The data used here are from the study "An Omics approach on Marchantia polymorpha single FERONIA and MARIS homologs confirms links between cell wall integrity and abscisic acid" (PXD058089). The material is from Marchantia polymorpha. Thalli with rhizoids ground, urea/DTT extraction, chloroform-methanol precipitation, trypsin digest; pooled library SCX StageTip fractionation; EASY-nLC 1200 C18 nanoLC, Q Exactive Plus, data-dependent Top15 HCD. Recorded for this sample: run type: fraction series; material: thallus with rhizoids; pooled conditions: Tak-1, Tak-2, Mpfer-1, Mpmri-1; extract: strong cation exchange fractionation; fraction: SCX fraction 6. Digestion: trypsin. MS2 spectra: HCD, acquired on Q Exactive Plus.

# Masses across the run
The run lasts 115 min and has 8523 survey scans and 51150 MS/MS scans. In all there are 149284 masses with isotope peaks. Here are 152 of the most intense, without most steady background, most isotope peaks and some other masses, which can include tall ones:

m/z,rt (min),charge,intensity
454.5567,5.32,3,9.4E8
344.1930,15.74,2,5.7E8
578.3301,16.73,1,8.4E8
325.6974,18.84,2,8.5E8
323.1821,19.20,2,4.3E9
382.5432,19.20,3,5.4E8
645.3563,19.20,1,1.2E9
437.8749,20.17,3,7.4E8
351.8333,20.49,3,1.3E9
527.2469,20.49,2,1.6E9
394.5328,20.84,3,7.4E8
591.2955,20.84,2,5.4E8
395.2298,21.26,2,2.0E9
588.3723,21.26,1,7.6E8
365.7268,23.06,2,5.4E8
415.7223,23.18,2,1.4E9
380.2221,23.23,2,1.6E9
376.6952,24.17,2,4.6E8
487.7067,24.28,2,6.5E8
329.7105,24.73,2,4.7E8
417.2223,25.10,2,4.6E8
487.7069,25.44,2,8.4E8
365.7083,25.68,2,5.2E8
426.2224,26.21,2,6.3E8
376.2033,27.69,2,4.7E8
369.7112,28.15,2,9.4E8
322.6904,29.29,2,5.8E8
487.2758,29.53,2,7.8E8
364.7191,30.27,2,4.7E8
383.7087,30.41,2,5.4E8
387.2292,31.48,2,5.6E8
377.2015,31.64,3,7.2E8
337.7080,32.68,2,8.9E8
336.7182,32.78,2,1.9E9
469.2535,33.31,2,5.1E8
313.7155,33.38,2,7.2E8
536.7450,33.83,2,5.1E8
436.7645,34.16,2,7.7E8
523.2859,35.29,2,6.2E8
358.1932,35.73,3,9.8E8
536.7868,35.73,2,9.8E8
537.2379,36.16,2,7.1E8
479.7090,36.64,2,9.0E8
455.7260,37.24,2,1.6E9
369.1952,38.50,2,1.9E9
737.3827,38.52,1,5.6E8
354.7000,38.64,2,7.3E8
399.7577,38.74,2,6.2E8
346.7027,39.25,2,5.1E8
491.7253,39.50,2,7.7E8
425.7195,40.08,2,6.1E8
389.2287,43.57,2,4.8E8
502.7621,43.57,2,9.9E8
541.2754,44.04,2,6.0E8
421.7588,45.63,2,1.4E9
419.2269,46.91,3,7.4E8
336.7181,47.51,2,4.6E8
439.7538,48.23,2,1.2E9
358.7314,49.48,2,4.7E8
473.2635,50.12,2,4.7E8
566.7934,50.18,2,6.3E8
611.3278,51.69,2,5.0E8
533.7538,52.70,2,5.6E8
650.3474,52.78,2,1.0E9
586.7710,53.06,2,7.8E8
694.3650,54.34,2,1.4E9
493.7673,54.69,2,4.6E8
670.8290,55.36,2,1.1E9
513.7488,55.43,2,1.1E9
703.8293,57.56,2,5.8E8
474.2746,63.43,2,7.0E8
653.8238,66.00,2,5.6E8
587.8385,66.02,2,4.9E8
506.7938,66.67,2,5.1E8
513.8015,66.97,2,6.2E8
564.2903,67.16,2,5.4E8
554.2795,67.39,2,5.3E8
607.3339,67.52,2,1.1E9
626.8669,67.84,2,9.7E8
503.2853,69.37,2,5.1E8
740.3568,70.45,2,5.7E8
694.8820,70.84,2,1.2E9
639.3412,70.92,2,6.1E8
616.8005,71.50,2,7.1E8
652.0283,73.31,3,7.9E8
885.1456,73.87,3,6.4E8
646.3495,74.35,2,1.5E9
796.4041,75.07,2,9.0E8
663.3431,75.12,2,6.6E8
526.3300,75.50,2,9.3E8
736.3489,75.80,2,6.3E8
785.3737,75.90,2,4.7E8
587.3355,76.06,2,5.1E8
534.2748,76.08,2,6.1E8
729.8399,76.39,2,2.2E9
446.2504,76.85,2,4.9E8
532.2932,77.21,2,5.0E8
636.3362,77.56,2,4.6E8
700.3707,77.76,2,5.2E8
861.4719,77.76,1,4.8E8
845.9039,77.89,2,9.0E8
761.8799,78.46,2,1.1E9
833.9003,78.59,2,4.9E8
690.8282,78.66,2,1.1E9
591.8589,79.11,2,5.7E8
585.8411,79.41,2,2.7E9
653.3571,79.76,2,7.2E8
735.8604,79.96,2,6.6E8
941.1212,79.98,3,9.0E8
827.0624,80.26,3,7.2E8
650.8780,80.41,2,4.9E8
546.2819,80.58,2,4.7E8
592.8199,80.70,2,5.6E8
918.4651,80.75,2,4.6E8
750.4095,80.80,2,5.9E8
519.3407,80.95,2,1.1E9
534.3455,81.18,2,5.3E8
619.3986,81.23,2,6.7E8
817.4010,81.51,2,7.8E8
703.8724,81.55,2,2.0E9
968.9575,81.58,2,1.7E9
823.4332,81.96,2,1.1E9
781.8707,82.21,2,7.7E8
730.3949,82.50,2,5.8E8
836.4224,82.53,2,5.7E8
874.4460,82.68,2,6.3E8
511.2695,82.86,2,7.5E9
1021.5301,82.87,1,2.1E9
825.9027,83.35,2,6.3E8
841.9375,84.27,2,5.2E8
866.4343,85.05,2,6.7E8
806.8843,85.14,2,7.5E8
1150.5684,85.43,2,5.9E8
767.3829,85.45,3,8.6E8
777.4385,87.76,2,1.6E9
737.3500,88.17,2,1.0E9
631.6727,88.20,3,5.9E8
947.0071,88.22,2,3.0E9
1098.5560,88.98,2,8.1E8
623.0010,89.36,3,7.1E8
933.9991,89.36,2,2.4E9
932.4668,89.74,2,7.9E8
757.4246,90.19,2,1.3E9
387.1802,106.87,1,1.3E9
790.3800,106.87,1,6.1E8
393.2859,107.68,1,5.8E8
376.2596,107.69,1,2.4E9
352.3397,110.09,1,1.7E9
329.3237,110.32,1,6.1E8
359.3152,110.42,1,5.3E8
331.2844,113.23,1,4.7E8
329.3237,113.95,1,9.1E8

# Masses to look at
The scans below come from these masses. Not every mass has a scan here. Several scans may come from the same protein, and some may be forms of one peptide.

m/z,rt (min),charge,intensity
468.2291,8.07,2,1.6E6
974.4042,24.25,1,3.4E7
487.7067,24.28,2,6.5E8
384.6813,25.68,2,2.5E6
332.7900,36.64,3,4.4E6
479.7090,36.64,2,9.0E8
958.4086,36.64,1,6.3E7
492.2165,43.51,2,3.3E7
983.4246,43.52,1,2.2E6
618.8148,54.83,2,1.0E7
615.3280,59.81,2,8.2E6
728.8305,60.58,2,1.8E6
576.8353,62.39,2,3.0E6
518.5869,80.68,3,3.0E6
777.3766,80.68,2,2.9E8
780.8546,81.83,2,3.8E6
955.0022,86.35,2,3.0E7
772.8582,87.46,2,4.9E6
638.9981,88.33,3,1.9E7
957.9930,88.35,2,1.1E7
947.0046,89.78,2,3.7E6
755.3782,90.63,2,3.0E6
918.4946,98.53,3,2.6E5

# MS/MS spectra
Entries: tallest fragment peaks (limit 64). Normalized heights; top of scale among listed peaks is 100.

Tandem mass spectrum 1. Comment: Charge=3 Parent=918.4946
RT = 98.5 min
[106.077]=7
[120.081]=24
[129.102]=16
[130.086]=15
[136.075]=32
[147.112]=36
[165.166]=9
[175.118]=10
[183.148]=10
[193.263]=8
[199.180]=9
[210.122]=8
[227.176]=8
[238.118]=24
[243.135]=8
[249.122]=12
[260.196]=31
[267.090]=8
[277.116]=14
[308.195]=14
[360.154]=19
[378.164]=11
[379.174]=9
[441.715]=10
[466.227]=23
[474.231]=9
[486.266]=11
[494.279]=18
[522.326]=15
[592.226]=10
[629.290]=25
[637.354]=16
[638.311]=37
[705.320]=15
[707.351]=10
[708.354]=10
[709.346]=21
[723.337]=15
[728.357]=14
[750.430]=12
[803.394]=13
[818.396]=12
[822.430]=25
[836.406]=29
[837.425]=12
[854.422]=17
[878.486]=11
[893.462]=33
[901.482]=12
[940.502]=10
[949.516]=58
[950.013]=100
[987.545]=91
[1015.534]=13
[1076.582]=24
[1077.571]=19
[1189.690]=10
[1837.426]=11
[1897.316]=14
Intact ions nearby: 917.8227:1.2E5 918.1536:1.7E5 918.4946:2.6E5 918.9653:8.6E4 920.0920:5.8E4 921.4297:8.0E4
What each peak is: 147.112 y1 +K, 260.196 y2 +I, 522.326 y4 +YV, 637.354 y5 +D, 750.430 y6 +I, 878.486 y7 +Q, 277.116 b2 +FE, 378.164 b3 +T, 854.422 b7, 129.102 y1-H2O, 130.086 y1-NH3, 360.154 b3-H2O, 723.337 b6-H2O, 836.406 b7-H2O, 249.122 a2, 308.195 internal-LPP, 638.311 internal-PPLSQD, 120.081 imm F, 136.075 imm Y
Match: FETLSYLPPLSQDALAKQIDYVIK isolated at M+1 85%; else something else 15%

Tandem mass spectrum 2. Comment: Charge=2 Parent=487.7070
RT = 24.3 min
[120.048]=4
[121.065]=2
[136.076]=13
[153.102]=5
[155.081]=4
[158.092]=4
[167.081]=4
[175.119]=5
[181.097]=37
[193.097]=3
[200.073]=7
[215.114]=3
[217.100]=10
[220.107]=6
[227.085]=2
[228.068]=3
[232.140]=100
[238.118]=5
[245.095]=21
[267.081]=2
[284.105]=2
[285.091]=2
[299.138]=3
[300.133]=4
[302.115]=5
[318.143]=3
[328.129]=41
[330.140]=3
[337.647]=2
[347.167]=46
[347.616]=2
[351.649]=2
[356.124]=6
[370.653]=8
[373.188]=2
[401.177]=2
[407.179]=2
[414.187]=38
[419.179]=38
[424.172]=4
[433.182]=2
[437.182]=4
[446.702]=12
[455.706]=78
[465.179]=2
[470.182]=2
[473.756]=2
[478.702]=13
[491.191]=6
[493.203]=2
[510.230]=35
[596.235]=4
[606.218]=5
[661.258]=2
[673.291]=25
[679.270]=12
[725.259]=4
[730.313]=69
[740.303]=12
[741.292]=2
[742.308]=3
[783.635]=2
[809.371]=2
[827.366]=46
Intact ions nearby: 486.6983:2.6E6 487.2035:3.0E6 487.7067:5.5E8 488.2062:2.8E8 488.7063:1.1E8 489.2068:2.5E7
What each peak is: 175.119 y1 +R, 232.140 y2 +G, 347.167 y3 +D, 510.230 y4 +Y, 673.291 y5 +Y, 730.313 y6 +G, 827.366 y7 +P, 414.187 y7++, 245.095 b2 +M(ox)P, 302.115 b3 +G, 465.179 b4 +Y, 158.092 y1-NH3, 215.114 y2-NH3, 330.140 y3-NH3, 493.203 y4-NH3, 181.097 b2-CH4SO, 227.085 b2-H2O, 238.118 b3-CH4SO, 284.105 b3-H2O, 679.270 b6-CH4SO, 725.259 b6-H2O, 120.048 a1, 217.100 a2, 437.182 a4, 455.706 p-CH4SO++, 478.702 p-H2O++, 155.081 internal-PG, 318.143 internal-PGY, 596.235 internal-PGYYD, 136.076 imm Y
Match: M(ox)PGYYDGR 99%

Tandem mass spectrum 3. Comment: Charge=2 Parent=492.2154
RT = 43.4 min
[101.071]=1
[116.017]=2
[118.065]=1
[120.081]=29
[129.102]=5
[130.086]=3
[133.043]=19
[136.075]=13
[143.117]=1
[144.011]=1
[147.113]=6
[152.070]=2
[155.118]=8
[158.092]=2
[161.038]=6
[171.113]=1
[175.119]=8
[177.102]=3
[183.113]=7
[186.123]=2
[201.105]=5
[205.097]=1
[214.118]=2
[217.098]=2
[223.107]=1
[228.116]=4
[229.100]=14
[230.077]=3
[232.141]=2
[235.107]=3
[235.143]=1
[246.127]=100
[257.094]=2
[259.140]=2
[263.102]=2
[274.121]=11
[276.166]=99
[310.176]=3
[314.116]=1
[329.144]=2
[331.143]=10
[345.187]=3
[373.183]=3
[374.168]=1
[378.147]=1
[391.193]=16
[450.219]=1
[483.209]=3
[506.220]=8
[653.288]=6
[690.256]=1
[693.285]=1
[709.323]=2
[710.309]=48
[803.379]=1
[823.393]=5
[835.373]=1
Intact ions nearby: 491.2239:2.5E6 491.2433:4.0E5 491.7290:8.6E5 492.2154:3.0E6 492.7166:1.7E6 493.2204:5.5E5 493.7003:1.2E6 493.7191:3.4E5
What each peak is: 175.119 y1 +R, 276.166 y2 +T, 391.193 y3 +N(deam), 506.220 y4 +D, 653.288 y5 +F, 710.309 y6 +G, 823.393 y7 +L, 274.121 b2 +C(cam)L, 331.143 b3 +G, 158.092 y1-NH3, 259.140 y2-NH3, 373.183 y3-H2O, 374.168 y3-NH3, 693.285 y6-NH3, 690.256 b6-H2O, 133.043 a1, 246.127 a2, 483.209 p-H2O++, 143.117 internal-LG-CO, 171.113 internal-LG, 177.102 internal-GF-CO, 205.097 internal-GF, 235.107 internal-FD-CO, 263.102 internal-FD, 120.081 imm F
Match: C(cam)LGFDN(deam)TR 99%

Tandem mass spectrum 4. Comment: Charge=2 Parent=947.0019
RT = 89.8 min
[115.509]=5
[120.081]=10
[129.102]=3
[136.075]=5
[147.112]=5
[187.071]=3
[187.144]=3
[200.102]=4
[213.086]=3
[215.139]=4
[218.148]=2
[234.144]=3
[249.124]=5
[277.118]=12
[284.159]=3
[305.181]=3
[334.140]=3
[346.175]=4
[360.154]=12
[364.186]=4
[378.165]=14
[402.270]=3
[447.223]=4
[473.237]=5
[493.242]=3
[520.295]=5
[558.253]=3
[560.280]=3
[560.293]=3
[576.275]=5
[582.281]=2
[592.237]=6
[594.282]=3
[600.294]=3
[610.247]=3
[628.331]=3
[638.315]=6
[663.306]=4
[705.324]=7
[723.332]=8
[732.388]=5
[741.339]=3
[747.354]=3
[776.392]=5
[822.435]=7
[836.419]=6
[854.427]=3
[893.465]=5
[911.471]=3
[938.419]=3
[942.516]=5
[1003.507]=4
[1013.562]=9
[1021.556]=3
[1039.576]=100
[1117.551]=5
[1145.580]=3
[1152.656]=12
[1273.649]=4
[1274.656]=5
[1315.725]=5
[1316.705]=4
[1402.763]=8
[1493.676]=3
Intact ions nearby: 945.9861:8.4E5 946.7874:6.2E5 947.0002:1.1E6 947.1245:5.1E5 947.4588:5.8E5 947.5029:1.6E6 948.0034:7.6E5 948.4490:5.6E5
What each peak is: 147.112 y1 +K, 218.148 y2 +A, 402.270 y4 +AL, 732.388 y7 +SQD, 942.516 y9 +PL, 1039.576 y10 +P, 520.295 y10++, 1152.656 y11 +L, 1315.725 y12 +Y, 1402.763 y13 +S, 277.118 b2 +FE, 378.165 b3 +T, 741.339 b6 +LSY, 854.427 b7 +L, 129.102 y1-H2O, 628.331 y6-NH3, 1021.556 y10-H2O, 360.154 b3-H2O, 473.237 b4-H2O, 723.332 b6-H2O, 836.419 b7-H2O, 249.124 a2, 187.071 internal-DA, 187.144 internal-TL-CO, 215.139 internal-TL, 346.175 internal-LSY-H2O, 364.186 internal-LSY, 638.315 internal-PPLSQD, 120.081 imm F, 136.075 imm Y
Match: FETLSYLPPLSQDALAK 99%
Another precursor seems to contribute: LDTNGVYGSTQSENVGAAANILSGWADK/3 at m/z 946.79, with 576.275 y5, 600.294 b6, 663.306 y6, 776.392 y7, 1273.649 y13

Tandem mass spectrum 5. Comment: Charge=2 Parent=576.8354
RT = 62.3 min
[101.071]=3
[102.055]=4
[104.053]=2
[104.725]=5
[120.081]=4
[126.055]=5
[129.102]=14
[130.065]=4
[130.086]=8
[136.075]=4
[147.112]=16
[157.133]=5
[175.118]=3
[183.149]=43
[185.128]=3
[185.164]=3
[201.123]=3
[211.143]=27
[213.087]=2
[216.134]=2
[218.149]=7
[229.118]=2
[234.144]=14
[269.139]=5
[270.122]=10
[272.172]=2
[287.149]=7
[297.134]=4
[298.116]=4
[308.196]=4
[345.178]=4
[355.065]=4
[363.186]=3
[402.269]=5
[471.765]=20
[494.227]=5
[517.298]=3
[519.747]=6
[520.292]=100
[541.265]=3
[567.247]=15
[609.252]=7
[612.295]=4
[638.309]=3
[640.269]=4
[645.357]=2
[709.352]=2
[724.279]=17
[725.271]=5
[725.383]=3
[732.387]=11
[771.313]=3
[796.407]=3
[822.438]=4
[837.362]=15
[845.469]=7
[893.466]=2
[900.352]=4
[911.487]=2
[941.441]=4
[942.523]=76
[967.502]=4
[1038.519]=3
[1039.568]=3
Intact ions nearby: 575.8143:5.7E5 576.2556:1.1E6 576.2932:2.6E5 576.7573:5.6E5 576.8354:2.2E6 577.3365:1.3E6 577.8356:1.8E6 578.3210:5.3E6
Against scan 4, this peptide measures about 740.33 Da lighter. Recurring here: scan 4's y1, y2, y4, y7, y9, y10 and y10++.
What each peak is: 147.112 y1 +K, 218.149 y2 +A, 402.269 y4 +AL, 517.298 y5 +D, 645.357 y6 +Q, 732.387 y7 +S, 845.469 y8 +L, 942.523 y9 +P, 471.765 y9++, 1039.568 y10 +P, 520.292 y10++, 211.143 b2 +LP, 308.196 b3 +P, 822.438 b8, 129.102 y1-H2O, 130.086 y1-NH3, 201.123 y2-NH3, 183.149 a2, 157.133 internal-AL-CO, 185.128 internal-AL, 612.295 internal-PLSQDA, 638.309 internal-PPLSQD, 101.071 imm Q
Match: LPPLSQDALAK 99%

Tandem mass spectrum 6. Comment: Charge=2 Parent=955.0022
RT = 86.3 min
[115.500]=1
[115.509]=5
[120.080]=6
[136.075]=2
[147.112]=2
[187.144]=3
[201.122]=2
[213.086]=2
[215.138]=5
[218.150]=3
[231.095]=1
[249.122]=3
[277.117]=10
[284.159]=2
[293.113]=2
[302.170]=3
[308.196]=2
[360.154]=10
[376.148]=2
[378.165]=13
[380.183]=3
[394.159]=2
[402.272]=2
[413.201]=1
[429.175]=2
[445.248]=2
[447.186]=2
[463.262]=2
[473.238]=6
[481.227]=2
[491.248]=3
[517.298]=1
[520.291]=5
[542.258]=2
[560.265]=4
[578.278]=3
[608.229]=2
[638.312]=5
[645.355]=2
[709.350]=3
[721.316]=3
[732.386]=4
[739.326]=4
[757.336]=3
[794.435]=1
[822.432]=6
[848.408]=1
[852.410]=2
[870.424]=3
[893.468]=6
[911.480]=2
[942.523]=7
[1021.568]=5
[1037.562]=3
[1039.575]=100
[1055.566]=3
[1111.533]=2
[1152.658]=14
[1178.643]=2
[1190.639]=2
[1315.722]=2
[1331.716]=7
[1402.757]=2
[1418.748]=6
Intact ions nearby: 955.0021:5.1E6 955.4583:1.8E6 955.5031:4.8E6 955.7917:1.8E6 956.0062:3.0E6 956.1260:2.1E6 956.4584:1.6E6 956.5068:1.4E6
What each peak is: no ion series assigned
Match: unknown

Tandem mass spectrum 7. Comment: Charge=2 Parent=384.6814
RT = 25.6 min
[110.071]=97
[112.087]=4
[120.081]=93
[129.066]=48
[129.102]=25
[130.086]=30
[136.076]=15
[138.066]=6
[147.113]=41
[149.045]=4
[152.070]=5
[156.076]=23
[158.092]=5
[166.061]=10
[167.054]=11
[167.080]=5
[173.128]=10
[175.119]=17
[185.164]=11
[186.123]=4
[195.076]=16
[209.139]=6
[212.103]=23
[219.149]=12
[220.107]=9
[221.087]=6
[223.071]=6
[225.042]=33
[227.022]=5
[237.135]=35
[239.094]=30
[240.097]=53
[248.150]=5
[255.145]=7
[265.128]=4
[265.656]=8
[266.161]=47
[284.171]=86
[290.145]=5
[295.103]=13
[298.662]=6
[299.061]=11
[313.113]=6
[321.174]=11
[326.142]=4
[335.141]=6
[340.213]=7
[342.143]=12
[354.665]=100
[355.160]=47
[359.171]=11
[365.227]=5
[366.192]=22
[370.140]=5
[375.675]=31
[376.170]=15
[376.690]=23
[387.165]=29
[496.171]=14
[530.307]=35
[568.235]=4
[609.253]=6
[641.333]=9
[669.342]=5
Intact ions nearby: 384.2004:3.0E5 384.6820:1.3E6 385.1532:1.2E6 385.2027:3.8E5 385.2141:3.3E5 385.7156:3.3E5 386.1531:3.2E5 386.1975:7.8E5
What each peak is: no ion series assigned
Match: unidentified

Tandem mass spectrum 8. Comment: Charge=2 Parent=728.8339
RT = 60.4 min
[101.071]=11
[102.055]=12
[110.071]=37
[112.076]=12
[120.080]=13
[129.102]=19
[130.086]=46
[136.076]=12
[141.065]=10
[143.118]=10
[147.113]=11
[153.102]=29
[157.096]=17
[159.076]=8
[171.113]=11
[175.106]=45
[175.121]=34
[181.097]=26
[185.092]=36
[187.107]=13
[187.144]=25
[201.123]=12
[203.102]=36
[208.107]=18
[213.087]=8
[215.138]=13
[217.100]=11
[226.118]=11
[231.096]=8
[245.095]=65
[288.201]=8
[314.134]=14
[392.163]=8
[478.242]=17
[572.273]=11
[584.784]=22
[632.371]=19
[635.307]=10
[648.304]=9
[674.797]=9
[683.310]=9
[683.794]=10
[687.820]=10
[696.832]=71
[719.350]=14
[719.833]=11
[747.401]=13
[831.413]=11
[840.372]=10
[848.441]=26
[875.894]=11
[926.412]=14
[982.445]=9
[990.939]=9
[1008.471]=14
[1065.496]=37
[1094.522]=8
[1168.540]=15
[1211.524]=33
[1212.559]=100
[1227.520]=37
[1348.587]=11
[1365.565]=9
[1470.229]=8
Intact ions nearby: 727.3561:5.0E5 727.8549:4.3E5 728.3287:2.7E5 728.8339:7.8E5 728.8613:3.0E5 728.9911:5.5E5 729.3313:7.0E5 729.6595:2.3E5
What each peak is: 175.121 y1 +R, 288.201 y2 +L, 632.371 y6, 747.401 y7 +D, 848.441 y8 +T, 1008.471 y9 +C(cam), 1065.496 y10 +G, 1212.559 y11 +F, 245.095 b2 +PM(ox), 392.163 b3 +F, 831.413 y8-NH3, 181.097 b2-CH4SO, 217.100 a2, 696.832 p-CH4SO++, 719.833 p-H2O++, 120.080 imm F
Match: PM(ox)FGC(cam)TDSASVLR 95%

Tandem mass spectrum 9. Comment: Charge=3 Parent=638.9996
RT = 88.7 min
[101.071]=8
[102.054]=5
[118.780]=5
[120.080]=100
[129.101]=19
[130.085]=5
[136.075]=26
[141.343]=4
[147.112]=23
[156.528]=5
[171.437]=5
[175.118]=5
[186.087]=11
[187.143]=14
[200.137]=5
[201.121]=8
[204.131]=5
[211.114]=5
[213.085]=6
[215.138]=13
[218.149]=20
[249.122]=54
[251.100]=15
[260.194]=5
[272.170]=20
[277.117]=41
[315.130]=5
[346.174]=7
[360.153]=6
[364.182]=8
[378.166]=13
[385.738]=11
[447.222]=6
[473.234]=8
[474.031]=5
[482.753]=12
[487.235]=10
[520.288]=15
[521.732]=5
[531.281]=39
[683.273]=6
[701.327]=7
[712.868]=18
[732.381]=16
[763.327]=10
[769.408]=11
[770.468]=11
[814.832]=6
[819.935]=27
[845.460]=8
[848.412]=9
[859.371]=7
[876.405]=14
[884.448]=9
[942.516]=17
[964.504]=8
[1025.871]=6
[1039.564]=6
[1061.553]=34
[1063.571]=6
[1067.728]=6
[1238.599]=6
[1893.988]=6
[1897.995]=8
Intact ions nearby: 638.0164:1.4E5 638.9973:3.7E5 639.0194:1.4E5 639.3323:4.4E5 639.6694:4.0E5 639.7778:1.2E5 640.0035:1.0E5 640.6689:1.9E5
What each peak is: no ion series assigned
Match: not identified

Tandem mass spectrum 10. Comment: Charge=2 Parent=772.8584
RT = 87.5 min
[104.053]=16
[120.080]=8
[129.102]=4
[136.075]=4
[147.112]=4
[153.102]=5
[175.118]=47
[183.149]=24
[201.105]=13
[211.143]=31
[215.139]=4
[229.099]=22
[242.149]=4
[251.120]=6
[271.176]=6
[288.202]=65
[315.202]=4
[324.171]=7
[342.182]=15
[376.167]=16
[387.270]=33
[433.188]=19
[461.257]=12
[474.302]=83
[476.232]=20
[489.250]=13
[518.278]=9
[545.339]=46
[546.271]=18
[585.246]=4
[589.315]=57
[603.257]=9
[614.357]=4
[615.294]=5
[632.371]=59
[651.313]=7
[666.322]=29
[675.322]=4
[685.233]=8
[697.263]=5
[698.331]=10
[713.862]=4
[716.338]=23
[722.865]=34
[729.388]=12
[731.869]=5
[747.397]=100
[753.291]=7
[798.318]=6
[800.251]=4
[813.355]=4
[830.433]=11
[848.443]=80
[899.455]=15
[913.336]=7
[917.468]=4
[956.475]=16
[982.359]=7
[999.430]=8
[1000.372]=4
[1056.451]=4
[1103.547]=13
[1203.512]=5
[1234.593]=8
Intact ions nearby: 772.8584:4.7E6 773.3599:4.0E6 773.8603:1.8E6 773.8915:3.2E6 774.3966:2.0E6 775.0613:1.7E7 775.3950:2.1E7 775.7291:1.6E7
Compared with scan 8, this peptide measures about 88.05 Da heavier. Shared peaks include scan 8's y1, y2, y6, y7 and y8.
What each peak is: 175.118 y1 +R, 288.202 y2 +L, 387.270 y3 +V, 474.302 y4 +S, 545.339 y5 +A, 632.371 y6 +S, 747.397 y7 +D, 848.443 y8 +T, 999.430 y9 +C(triox), 1056.451 y10 +G, 211.143 b2 +LP, 342.182 b3 +M, 489.250 b4 +F, 546.271 b5 +G, 697.263 b6 +C(triox), 798.318 b7 +T, 913.336 b8 +D, 1000.372 b9 +S, 271.176 y2-NH3, 614.357 y6-H2O, 729.388 y7-H2O, 830.433 y8-H2O, 324.171 b3-H2O, 982.359 b9-H2O, 183.149 a2, 461.257 a4, 518.278 a5, 201.105 internal-PM-CO, 229.099 internal-PM, 376.167 internal-PMF, 433.188 internal-PMFG, 685.233 internal-PMFGC(triox)T, 104.053 imm M, 120.080 imm F
Match: LPMFGC(triox)TDSASVLR 90%

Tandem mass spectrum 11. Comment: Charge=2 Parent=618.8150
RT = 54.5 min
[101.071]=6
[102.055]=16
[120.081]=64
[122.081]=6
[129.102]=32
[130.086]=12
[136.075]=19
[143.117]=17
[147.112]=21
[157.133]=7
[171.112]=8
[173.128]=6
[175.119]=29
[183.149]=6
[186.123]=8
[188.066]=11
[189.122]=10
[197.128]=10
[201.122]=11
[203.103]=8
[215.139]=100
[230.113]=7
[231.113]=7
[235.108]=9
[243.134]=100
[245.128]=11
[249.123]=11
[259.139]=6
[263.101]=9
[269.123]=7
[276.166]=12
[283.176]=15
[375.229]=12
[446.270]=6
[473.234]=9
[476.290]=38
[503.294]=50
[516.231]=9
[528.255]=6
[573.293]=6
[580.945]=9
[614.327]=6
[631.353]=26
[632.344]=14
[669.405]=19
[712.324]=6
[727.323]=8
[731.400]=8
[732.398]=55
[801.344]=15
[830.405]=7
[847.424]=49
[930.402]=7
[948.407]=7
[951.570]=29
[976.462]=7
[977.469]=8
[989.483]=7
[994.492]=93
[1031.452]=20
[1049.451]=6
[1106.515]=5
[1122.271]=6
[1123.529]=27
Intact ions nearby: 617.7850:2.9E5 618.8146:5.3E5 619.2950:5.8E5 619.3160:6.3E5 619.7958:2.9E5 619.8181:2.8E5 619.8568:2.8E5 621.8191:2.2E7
What each peak is: 175.119 y1 +R, 276.166 y2 +T, 375.229 y3 +V, 446.270 y4 +A, 503.294 y5 +G, 631.353 y6 +Q, 732.398 y7 +T, 847.424 y8 +D, 994.492 y9 +F, 1123.529 y10 +E, 243.134 b2 +IE, 259.139 y2-NH3, 614.327 y6-NH3, 830.405 y8-NH3, 977.469 y9-NH3, 1106.515 y10-NH3, 215.139 a2, 143.117 internal-AV-CO, 171.112 internal-AV, 173.128 internal-VT-CO, 201.122 internal-VT, 230.113 internal-TQ, 235.108 internal-FD-CO, 263.101 internal-FD, 101.071 imm Q, 102.055 imm E, 120.081 imm F
Match: IEFDTQGAVTR 99%

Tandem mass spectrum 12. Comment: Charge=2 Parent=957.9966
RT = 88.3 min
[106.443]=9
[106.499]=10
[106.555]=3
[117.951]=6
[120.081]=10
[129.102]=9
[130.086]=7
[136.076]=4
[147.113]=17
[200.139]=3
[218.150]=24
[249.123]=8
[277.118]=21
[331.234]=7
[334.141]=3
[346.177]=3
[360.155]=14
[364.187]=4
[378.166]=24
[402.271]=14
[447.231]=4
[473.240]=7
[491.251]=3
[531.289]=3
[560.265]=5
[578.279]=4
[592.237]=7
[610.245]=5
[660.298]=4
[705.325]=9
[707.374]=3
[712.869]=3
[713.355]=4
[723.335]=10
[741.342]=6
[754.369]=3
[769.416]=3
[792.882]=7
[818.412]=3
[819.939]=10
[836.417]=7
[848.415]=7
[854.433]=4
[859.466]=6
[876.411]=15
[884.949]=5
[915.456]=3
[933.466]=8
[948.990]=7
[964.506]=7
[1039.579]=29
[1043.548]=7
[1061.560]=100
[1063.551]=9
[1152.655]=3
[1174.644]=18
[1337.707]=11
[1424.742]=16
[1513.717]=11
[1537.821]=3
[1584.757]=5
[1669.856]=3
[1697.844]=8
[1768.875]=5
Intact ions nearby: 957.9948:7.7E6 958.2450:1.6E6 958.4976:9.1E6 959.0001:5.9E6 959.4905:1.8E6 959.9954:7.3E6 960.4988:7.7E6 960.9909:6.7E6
Compared with scan 4, the neutral mass is about 21.99 Da heavier. Shared peaks include that scan's b2, b3, b6, b7, y1, y2 and y4. Shifted by that mass, divided by the ion's charge: scan 4's y7 to 754.369, y9 to 964.506, y10 to 1061.560, y10++ to 531.289, y11 to 1174.644.
What each peak is: 147.113 y1 +K, 218.150 y2 +A, 331.234 y3 +L, 402.271 y4 +A, 754.369 y7 +SQD(na), 964.506 y9 +PL, 1061.560 y10 +P, 531.289 y10++, 1174.644 y11 +L, 1337.707 y12 +Y, 1424.742 y13 +S, 712.869 y13++, 1537.821 y14 +L, 769.416 y14++, 819.939 y15++ +T, 277.118 b2 +FE, 378.166 b3 +T, 491.251 b4 +L, 578.279 b5 +S, 741.342 b6 +Y, 854.433 b7 +L, 1513.717 b13, 1584.757 b14 +A, 1697.844 b15 +L, 1768.875 b16 +A, 129.102 y1-H2O, 130.086 y1-NH3, 200.139 y2-H2O, 1043.548 y10-H2O, 360.155 b3-H2O, 473.240 b4-H2O, 723.335 b6-H2O, 836.417 b7-H2O, 933.466 b8-H2O, 249.123 a2, 713.355 a6, 948.990 p-H2O++, 346.177 internal-LSY-H2O, 364.187 internal-LSY, 660.298 internal-PPLSQD(na), 120.081 imm F, 136.076 imm Y
Match: FETLSYLPPLSQDALAK + a sodium ion in place of a proton (+21.982 Da) (site open) 90%

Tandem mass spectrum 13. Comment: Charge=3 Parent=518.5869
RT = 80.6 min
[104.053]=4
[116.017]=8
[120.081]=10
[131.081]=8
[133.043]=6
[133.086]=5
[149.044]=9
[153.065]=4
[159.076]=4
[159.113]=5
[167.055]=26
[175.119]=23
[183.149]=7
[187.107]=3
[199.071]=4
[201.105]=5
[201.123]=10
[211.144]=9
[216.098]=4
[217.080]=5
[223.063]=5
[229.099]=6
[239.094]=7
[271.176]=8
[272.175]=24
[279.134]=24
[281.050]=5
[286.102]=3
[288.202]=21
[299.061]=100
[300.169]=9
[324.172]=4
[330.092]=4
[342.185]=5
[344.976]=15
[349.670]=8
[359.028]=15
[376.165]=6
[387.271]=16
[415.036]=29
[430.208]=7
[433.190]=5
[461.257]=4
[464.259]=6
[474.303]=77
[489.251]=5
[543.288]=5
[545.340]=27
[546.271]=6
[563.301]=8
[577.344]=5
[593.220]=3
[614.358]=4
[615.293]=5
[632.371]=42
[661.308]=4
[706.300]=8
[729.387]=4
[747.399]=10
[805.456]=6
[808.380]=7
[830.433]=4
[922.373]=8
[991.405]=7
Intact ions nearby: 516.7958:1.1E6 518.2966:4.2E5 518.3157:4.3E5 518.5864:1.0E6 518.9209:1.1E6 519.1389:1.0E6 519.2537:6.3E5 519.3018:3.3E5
Compared with scan 10, this peptide measures about 9.04 Da heavier. The peaks in common include scan 10's b5, y1, y2, y3, y4, y5, y6 and y7. Shifted by that mass: that scan's b6 to 706.300, b8 to 922.373.
What each peak is: 175.119 y1 +R, 288.202 y2 +L, 387.271 y3 +V, 474.303 y4 +S, 545.340 y5 +A, 632.371 y6 +S, 747.399 y7 +D, 211.144 b2 +LP, 342.185 b3 +M, 489.251 b4 +F, 546.271 b5 +G, 706.300 b6 +C(cam), 922.373 b8 +TD, 271.176 y2-NH3, 614.358 y6-H2O, 729.387 y7-H2O, 830.433 y8-H2O, 324.172 b3-H2O, 991.405 b9-H2O, 183.149 a2, 461.257 a4, 131.081 internal-SA-CO, 159.076 internal-SA, 159.113 internal-SV-CO, 187.107 internal-SV, 199.071 internal-TD-H2O, 201.105 internal-PM-CO, 217.080 internal-TD, 229.099 internal-PM, 376.165 internal-PMF, 433.190 internal-PMFG, 593.220 internal-PMFGC(cam), 104.053 imm M, 120.081 imm F, 133.043 imm C(cam)
Match: LPMFGC(cam)TDSASVLR 99%

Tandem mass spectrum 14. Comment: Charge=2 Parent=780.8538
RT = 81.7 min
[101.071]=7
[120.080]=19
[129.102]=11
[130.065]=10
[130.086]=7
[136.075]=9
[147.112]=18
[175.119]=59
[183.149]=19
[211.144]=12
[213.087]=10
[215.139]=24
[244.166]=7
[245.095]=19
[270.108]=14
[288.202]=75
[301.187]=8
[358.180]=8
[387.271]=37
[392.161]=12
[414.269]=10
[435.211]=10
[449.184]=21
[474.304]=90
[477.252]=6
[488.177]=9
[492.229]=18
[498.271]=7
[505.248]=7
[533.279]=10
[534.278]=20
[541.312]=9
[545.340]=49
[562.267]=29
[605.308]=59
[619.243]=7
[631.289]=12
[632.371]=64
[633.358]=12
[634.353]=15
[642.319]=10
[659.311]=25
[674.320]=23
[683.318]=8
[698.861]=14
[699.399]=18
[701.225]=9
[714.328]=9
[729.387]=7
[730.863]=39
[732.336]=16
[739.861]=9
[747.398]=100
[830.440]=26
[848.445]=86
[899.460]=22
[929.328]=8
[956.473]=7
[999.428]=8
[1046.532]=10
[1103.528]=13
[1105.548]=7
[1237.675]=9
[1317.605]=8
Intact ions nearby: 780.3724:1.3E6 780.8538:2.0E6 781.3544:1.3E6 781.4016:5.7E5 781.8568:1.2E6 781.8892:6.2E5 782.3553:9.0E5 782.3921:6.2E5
Relative to scan 10, the neutral mass is about 15.99 Da heavier. The peaks in common include scan 10's y1, y2, y3, y4, y5, y6, y7 and y8. Moved by the same mass: scan 10's b3 to 358.180, b4 to 505.248, b5 to 562.267, b8 to 929.328.
What each peak is: 175.119 y1 +R, 288.202 y2 +L, 387.271 y3 +V, 474.304 y4 +S, 545.340 y5 +A, 632.371 y6 +S, 747.398 y7 +D, 848.445 y8 +T, 211.144 b2 +LP, 358.180 b3 +M(ox), 505.248 b4 +F, 562.267 b5 +G, 929.328 b8 +C(triox)TD, 729.387 y7-H2O, 830.440 y8-H2O, 498.271 b5-CH4SO, 183.149 a2, 477.252 a4, 245.095 internal-PM(ox), 392.161 internal-PM(ox)F, 449.184 internal-PM(ox)FG, 701.225 internal-PM(ox)FGC(triox)T, 120.080 imm F
Match: LPM(ox)FGC(triox)TDSASVLR 90%

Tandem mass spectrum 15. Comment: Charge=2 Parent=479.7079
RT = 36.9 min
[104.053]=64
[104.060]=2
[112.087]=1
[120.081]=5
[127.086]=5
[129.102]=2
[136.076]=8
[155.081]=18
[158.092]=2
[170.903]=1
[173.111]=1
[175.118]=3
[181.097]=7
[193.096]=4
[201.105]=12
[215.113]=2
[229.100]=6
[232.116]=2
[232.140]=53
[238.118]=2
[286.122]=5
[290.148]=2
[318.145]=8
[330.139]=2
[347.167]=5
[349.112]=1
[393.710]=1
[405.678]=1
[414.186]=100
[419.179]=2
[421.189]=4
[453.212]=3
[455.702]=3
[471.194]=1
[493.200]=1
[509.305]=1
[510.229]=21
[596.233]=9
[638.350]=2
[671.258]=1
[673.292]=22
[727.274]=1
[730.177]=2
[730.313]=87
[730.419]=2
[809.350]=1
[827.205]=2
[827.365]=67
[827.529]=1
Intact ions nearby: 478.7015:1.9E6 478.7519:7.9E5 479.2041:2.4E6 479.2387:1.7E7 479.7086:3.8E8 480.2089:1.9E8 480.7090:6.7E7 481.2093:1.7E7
Relative to scan 2, this peptide measures about 16.00 Da lighter. The peaks in common include scan 2's y1, y2, y3, y4, y5, y6, y7 and y7++. Shifted by that mass: that scan's b2 to 229.100, b3 to 286.122.
What each peak is: 175.118 y1 +R, 232.140 y2 +G, 347.167 y3 +D, 510.229 y4 +Y, 673.292 y5 +Y, 730.313 y6 +G, 827.365 y7 +P, 414.186 y7++, 229.100 b2 +MP, 286.122 b3 +G, 727.274 b6 +YYD, 158.092 y1-NH3, 215.113 y2-NH3, 330.139 y3-NH3, 493.200 y4-NH3, 809.350 y7-H2O, 201.105 a2, 471.194 p-NH3++, 127.086 internal-PG-CO, 155.081 internal-PG, 318.145 internal-PGY, 596.233 internal-PGYYD, 104.053 imm M, 112.087 imm R-NH3, 136.076 imm Y
Match: MPGYYDGR 99%

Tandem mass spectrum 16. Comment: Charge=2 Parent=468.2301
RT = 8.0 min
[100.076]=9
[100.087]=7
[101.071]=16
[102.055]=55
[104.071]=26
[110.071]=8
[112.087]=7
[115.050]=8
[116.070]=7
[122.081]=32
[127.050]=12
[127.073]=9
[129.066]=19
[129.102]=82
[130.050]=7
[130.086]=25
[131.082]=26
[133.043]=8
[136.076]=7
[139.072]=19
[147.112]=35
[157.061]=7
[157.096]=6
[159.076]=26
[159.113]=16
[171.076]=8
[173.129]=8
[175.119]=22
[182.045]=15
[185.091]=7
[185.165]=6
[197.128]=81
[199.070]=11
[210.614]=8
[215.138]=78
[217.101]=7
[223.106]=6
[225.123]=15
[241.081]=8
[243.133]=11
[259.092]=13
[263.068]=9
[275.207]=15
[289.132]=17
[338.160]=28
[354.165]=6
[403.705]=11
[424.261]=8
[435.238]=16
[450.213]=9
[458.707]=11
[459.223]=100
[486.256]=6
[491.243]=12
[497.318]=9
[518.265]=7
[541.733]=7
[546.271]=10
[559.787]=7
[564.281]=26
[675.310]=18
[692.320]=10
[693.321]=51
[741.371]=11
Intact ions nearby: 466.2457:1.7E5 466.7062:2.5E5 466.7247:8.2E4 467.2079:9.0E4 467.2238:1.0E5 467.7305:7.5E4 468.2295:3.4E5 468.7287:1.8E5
What each peak is: 147.112 y1 +K, 275.207 y2 +K, 435.238 y3 +C(cam), 564.281 y4 +E, 693.321 y5 +E, 403.705 y6++ +I, 243.133 b2 +EI, 129.102 y1-H2O, 130.086 y1-NH3, 546.271 y4-H2O, 675.310 y5-H2O, 338.160 y5-H2O++, 225.123 b2-H2O, 354.165 b3-H2O, 102.055 a1, 215.138 a2, 459.223 p-H2O++, 241.081 internal-EE-H2O, 259.092 internal-EE, 289.132 internal-C(cam)K, 133.043 imm C(cam)
Match: EIEEC(cam)KK 99%

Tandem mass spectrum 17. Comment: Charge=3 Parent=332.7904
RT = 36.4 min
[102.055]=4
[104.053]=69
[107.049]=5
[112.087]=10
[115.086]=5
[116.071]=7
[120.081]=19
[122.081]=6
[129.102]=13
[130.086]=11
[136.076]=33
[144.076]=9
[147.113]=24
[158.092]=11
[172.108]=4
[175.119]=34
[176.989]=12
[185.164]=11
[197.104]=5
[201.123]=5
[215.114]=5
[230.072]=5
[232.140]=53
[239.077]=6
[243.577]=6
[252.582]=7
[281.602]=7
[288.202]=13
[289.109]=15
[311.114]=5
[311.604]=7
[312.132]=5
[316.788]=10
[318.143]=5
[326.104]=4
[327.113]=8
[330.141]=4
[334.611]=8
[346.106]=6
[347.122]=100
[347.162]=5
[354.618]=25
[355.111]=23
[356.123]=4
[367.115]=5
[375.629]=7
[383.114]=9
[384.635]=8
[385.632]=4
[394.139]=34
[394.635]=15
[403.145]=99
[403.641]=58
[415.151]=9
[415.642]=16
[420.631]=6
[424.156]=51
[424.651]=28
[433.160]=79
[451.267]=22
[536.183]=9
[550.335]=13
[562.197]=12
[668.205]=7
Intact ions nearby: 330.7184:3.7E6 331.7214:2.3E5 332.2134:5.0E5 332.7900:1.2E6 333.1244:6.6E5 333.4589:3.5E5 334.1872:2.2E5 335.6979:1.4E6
Relative to scan 15, the neutral mass is about 37.95 Da heavier. Recurring here: scan 15's y1 and y2. Shifted by that mass, divided by the ion's charge: that scan's y7++ to 433.160.
What each peak is: 175.119 y1 +R, 232.140 y2 +G, 356.123 y5++ +YYD(ca), 384.635 y6++ +G, 433.160 y7++ +P, 289.109 y7+++, 158.092 y1-NH3, 215.114 y2-NH3, 347.122 y5-H2O++, 375.629 y6-H2O++, 424.156 y7-H2O++, 424.651 y7-NH3++, 327.113 p-NH3+++, 318.143 internal-PGY, 104.053 imm M, 112.087 imm R-NH3, 136.076 imm Y
Match: MPGYYDGR plus a calcium ion in place of two protons (+37.947 Da), site not determined 90%

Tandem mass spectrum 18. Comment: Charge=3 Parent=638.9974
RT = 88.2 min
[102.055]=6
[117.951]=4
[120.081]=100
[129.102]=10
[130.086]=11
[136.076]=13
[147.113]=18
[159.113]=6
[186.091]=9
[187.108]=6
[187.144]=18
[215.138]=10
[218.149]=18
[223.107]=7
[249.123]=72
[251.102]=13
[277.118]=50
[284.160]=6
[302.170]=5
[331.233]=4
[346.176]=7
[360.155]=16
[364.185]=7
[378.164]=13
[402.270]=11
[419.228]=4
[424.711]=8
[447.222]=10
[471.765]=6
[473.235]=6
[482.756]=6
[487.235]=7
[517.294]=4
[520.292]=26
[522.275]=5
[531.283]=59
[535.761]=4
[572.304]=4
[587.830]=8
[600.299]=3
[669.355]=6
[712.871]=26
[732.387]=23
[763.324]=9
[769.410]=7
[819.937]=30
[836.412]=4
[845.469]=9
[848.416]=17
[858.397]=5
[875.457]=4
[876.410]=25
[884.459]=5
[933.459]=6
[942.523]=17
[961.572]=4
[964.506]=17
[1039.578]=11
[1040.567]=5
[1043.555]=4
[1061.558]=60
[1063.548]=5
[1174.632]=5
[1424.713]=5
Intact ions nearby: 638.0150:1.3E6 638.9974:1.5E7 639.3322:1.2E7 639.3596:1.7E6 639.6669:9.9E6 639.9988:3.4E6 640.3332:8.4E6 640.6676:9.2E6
Same neutral mass and time as scan 12, whose y9, y10, y10++, y11, y13, y13++, y14++ and y15++ are here too. So it is probably the same peptide, although on its own this scan gives no match.
What each peak is: no ion series assigned
Match: unidentified

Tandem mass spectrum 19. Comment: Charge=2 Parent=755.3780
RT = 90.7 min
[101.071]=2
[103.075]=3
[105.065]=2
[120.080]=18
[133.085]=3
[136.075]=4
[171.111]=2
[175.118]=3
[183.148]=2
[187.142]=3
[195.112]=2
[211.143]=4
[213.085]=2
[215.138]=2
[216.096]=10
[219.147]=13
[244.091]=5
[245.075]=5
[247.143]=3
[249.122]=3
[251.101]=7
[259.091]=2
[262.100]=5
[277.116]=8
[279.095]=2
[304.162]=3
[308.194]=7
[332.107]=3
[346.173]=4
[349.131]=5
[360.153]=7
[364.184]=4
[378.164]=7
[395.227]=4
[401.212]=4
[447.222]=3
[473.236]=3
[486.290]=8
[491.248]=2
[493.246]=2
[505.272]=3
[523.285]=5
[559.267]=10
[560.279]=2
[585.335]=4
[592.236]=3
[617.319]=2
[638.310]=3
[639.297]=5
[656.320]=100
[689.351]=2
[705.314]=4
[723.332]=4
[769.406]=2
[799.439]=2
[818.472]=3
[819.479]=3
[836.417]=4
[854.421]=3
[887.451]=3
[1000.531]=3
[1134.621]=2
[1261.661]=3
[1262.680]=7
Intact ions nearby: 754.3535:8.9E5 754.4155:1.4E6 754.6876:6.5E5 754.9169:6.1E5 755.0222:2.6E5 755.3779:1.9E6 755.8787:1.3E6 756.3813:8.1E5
Against scan 4, this peptide measures about 383.25 Da lighter. Shared peaks include scan 4's b2, b3 and b7. Shifted by that mass: scan 4's y7 to 349.131 (y3 here), y9 to 559.267 (y5 here), y10 to 656.320 (y6 here), y11 to 769.406 (y7 here).
What each peak is: 262.100 y2 +QD, 349.131 y3 +S, 559.267 y5 +PL, 656.320 y6 +P, 769.406 y7 +L, 277.116 b2 +FE, 378.164 b3 +T, 491.248 b4 +L, 854.421 b7 +SYL, 244.091 y2-H2O, 245.075 y2-NH3, 332.107 y3-NH3, 638.310 y6-H2O, 639.297 y6-NH3, 360.153 b3-H2O, 473.236 b4-H2O, 723.332 b6-H2O, 836.417 b7-H2O, 249.122 a2, 183.148 internal-LP-CO, 187.142 internal-TL-CO, 195.112 internal-PP, 211.143 internal-LP, 215.138 internal-TL, 216.096 internal-SQ, 251.101 internal-SY, 308.194 internal-LPP, 346.173 internal-LSY-H2O, 364.184 internal-LSY, 395.227 internal-PPLS, 523.285 internal-PPLSQ, 101.071 imm Q, 120.080 imm F, 136.075 imm Y
Match: FETLSYLPPLSQD 99%

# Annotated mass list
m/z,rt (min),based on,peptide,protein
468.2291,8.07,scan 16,EIEEC(cam)KK,Ribulose bisphosphate carboxylase small subunit domain-containing protein (A0AAF6B6U5)
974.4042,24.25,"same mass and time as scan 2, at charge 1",M(ox)PGYYDGR,Ribulose bisphosphate carboxylase small subunit domain-containing protein (A0AAF6B6U5)
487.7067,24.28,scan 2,M(ox)PGYYDGR,Ribulose bisphosphate carboxylase small subunit domain-containing protein (A0AAF6B6U5)
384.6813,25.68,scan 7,no label,-
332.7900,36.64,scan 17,MPGYYDGR with a calcium ion in place of two protons (+37.947 Da); the site is not settled,Ribulose bisphosphate carboxylase small subunit domain-containing protein (A0AAF6B6U5)
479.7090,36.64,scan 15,MPGYYDGR,Ribulose bisphosphate carboxylase small subunit domain-containing protein (A0AAF6B6U5)
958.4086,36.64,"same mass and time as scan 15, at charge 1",MPGYYDGR,Ribulose bisphosphate carboxylase small subunit domain-containing protein (A0AAF6B6U5)
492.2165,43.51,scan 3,C(cam)LGFDN(deam)TR,Ribulose bisphosphate carboxylase small subunit domain-containing protein (A0AAF6B6U5)
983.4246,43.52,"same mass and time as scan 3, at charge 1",C(cam)LGFDN(deam)TR,Ribulose bisphosphate carboxylase small subunit domain-containing protein (A0AAF6B6U5)
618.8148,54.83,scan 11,IEFDTQGAVTR,Ribulose bisphosphate carboxylase small subunit domain-containing protein (A0AAF6B6U5)
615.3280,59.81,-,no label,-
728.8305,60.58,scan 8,PM(ox)FGC(cam)TDSASVLR,Ribulose bisphosphate carboxylase small subunit domain-containing protein (A0AAF6B6U5)
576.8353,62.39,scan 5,LPPLSQDALAK,Ribulose bisphosphate carboxylase small subunit domain-containing protein (A0AAF6B6U5)
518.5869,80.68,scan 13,LPMFGC(cam)TDSASVLR,Ribulose bisphosphate carboxylase small subunit domain-containing protein (A0AAF6B6U5)
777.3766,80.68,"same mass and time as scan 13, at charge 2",LPMFGC(cam)TDSASVLR,Ribulose bisphosphate carboxylase small subunit domain-containing protein (A0AAF6B6U5)
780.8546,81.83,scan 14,LPM(ox)FGC(triox)TDSASVLR,Ribulose bisphosphate carboxylase small subunit domain-containing protein (A0AAF6B6U5)
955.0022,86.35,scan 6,no label,-
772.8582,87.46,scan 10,LPMFGC(triox)TDSASVLR,Ribulose bisphosphate carboxylase small subunit domain-containing protein (A0AAF6B6U5)
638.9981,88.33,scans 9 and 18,no label,-
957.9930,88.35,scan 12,FETLSYLPPLSQDALAK with a sodium ion in place of a proton (+21.982 Da); the site is not settled,Ribulose bisphosphate carboxylase small subunit domain-containing protein (A0AAF6B6U5)
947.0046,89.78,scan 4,FETLSYLPPLSQDALAK,Ribulose bisphosphate carboxylase small subunit domain-containing protein (A0AAF6B6U5)
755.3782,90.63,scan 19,FETLSYLPPLSQD,Ribulose bisphosphate carboxylase small subunit domain-containing protein (A0AAF6B6U5)
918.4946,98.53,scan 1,FETLSYLPPLSQDALAKQIDYVIK isolated at M+1,Ribulose bisphosphate carboxylase small subunit domain-containing protein (A0AAF6B6U5)

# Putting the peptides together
- Scans 1, 2, 3, 4, 5, 8, 10, 11, 12, 13, 14, 15, 16, 17 and 19: 10 peptides of Ribulose bisphosphate carboxylase small subunit domain-containing protein (Mp_4g06040, A0AAF6B6U5). These scans cover residues 101-111, 116-123, 130-150, 160-167 and 178-201 of its 248 residues.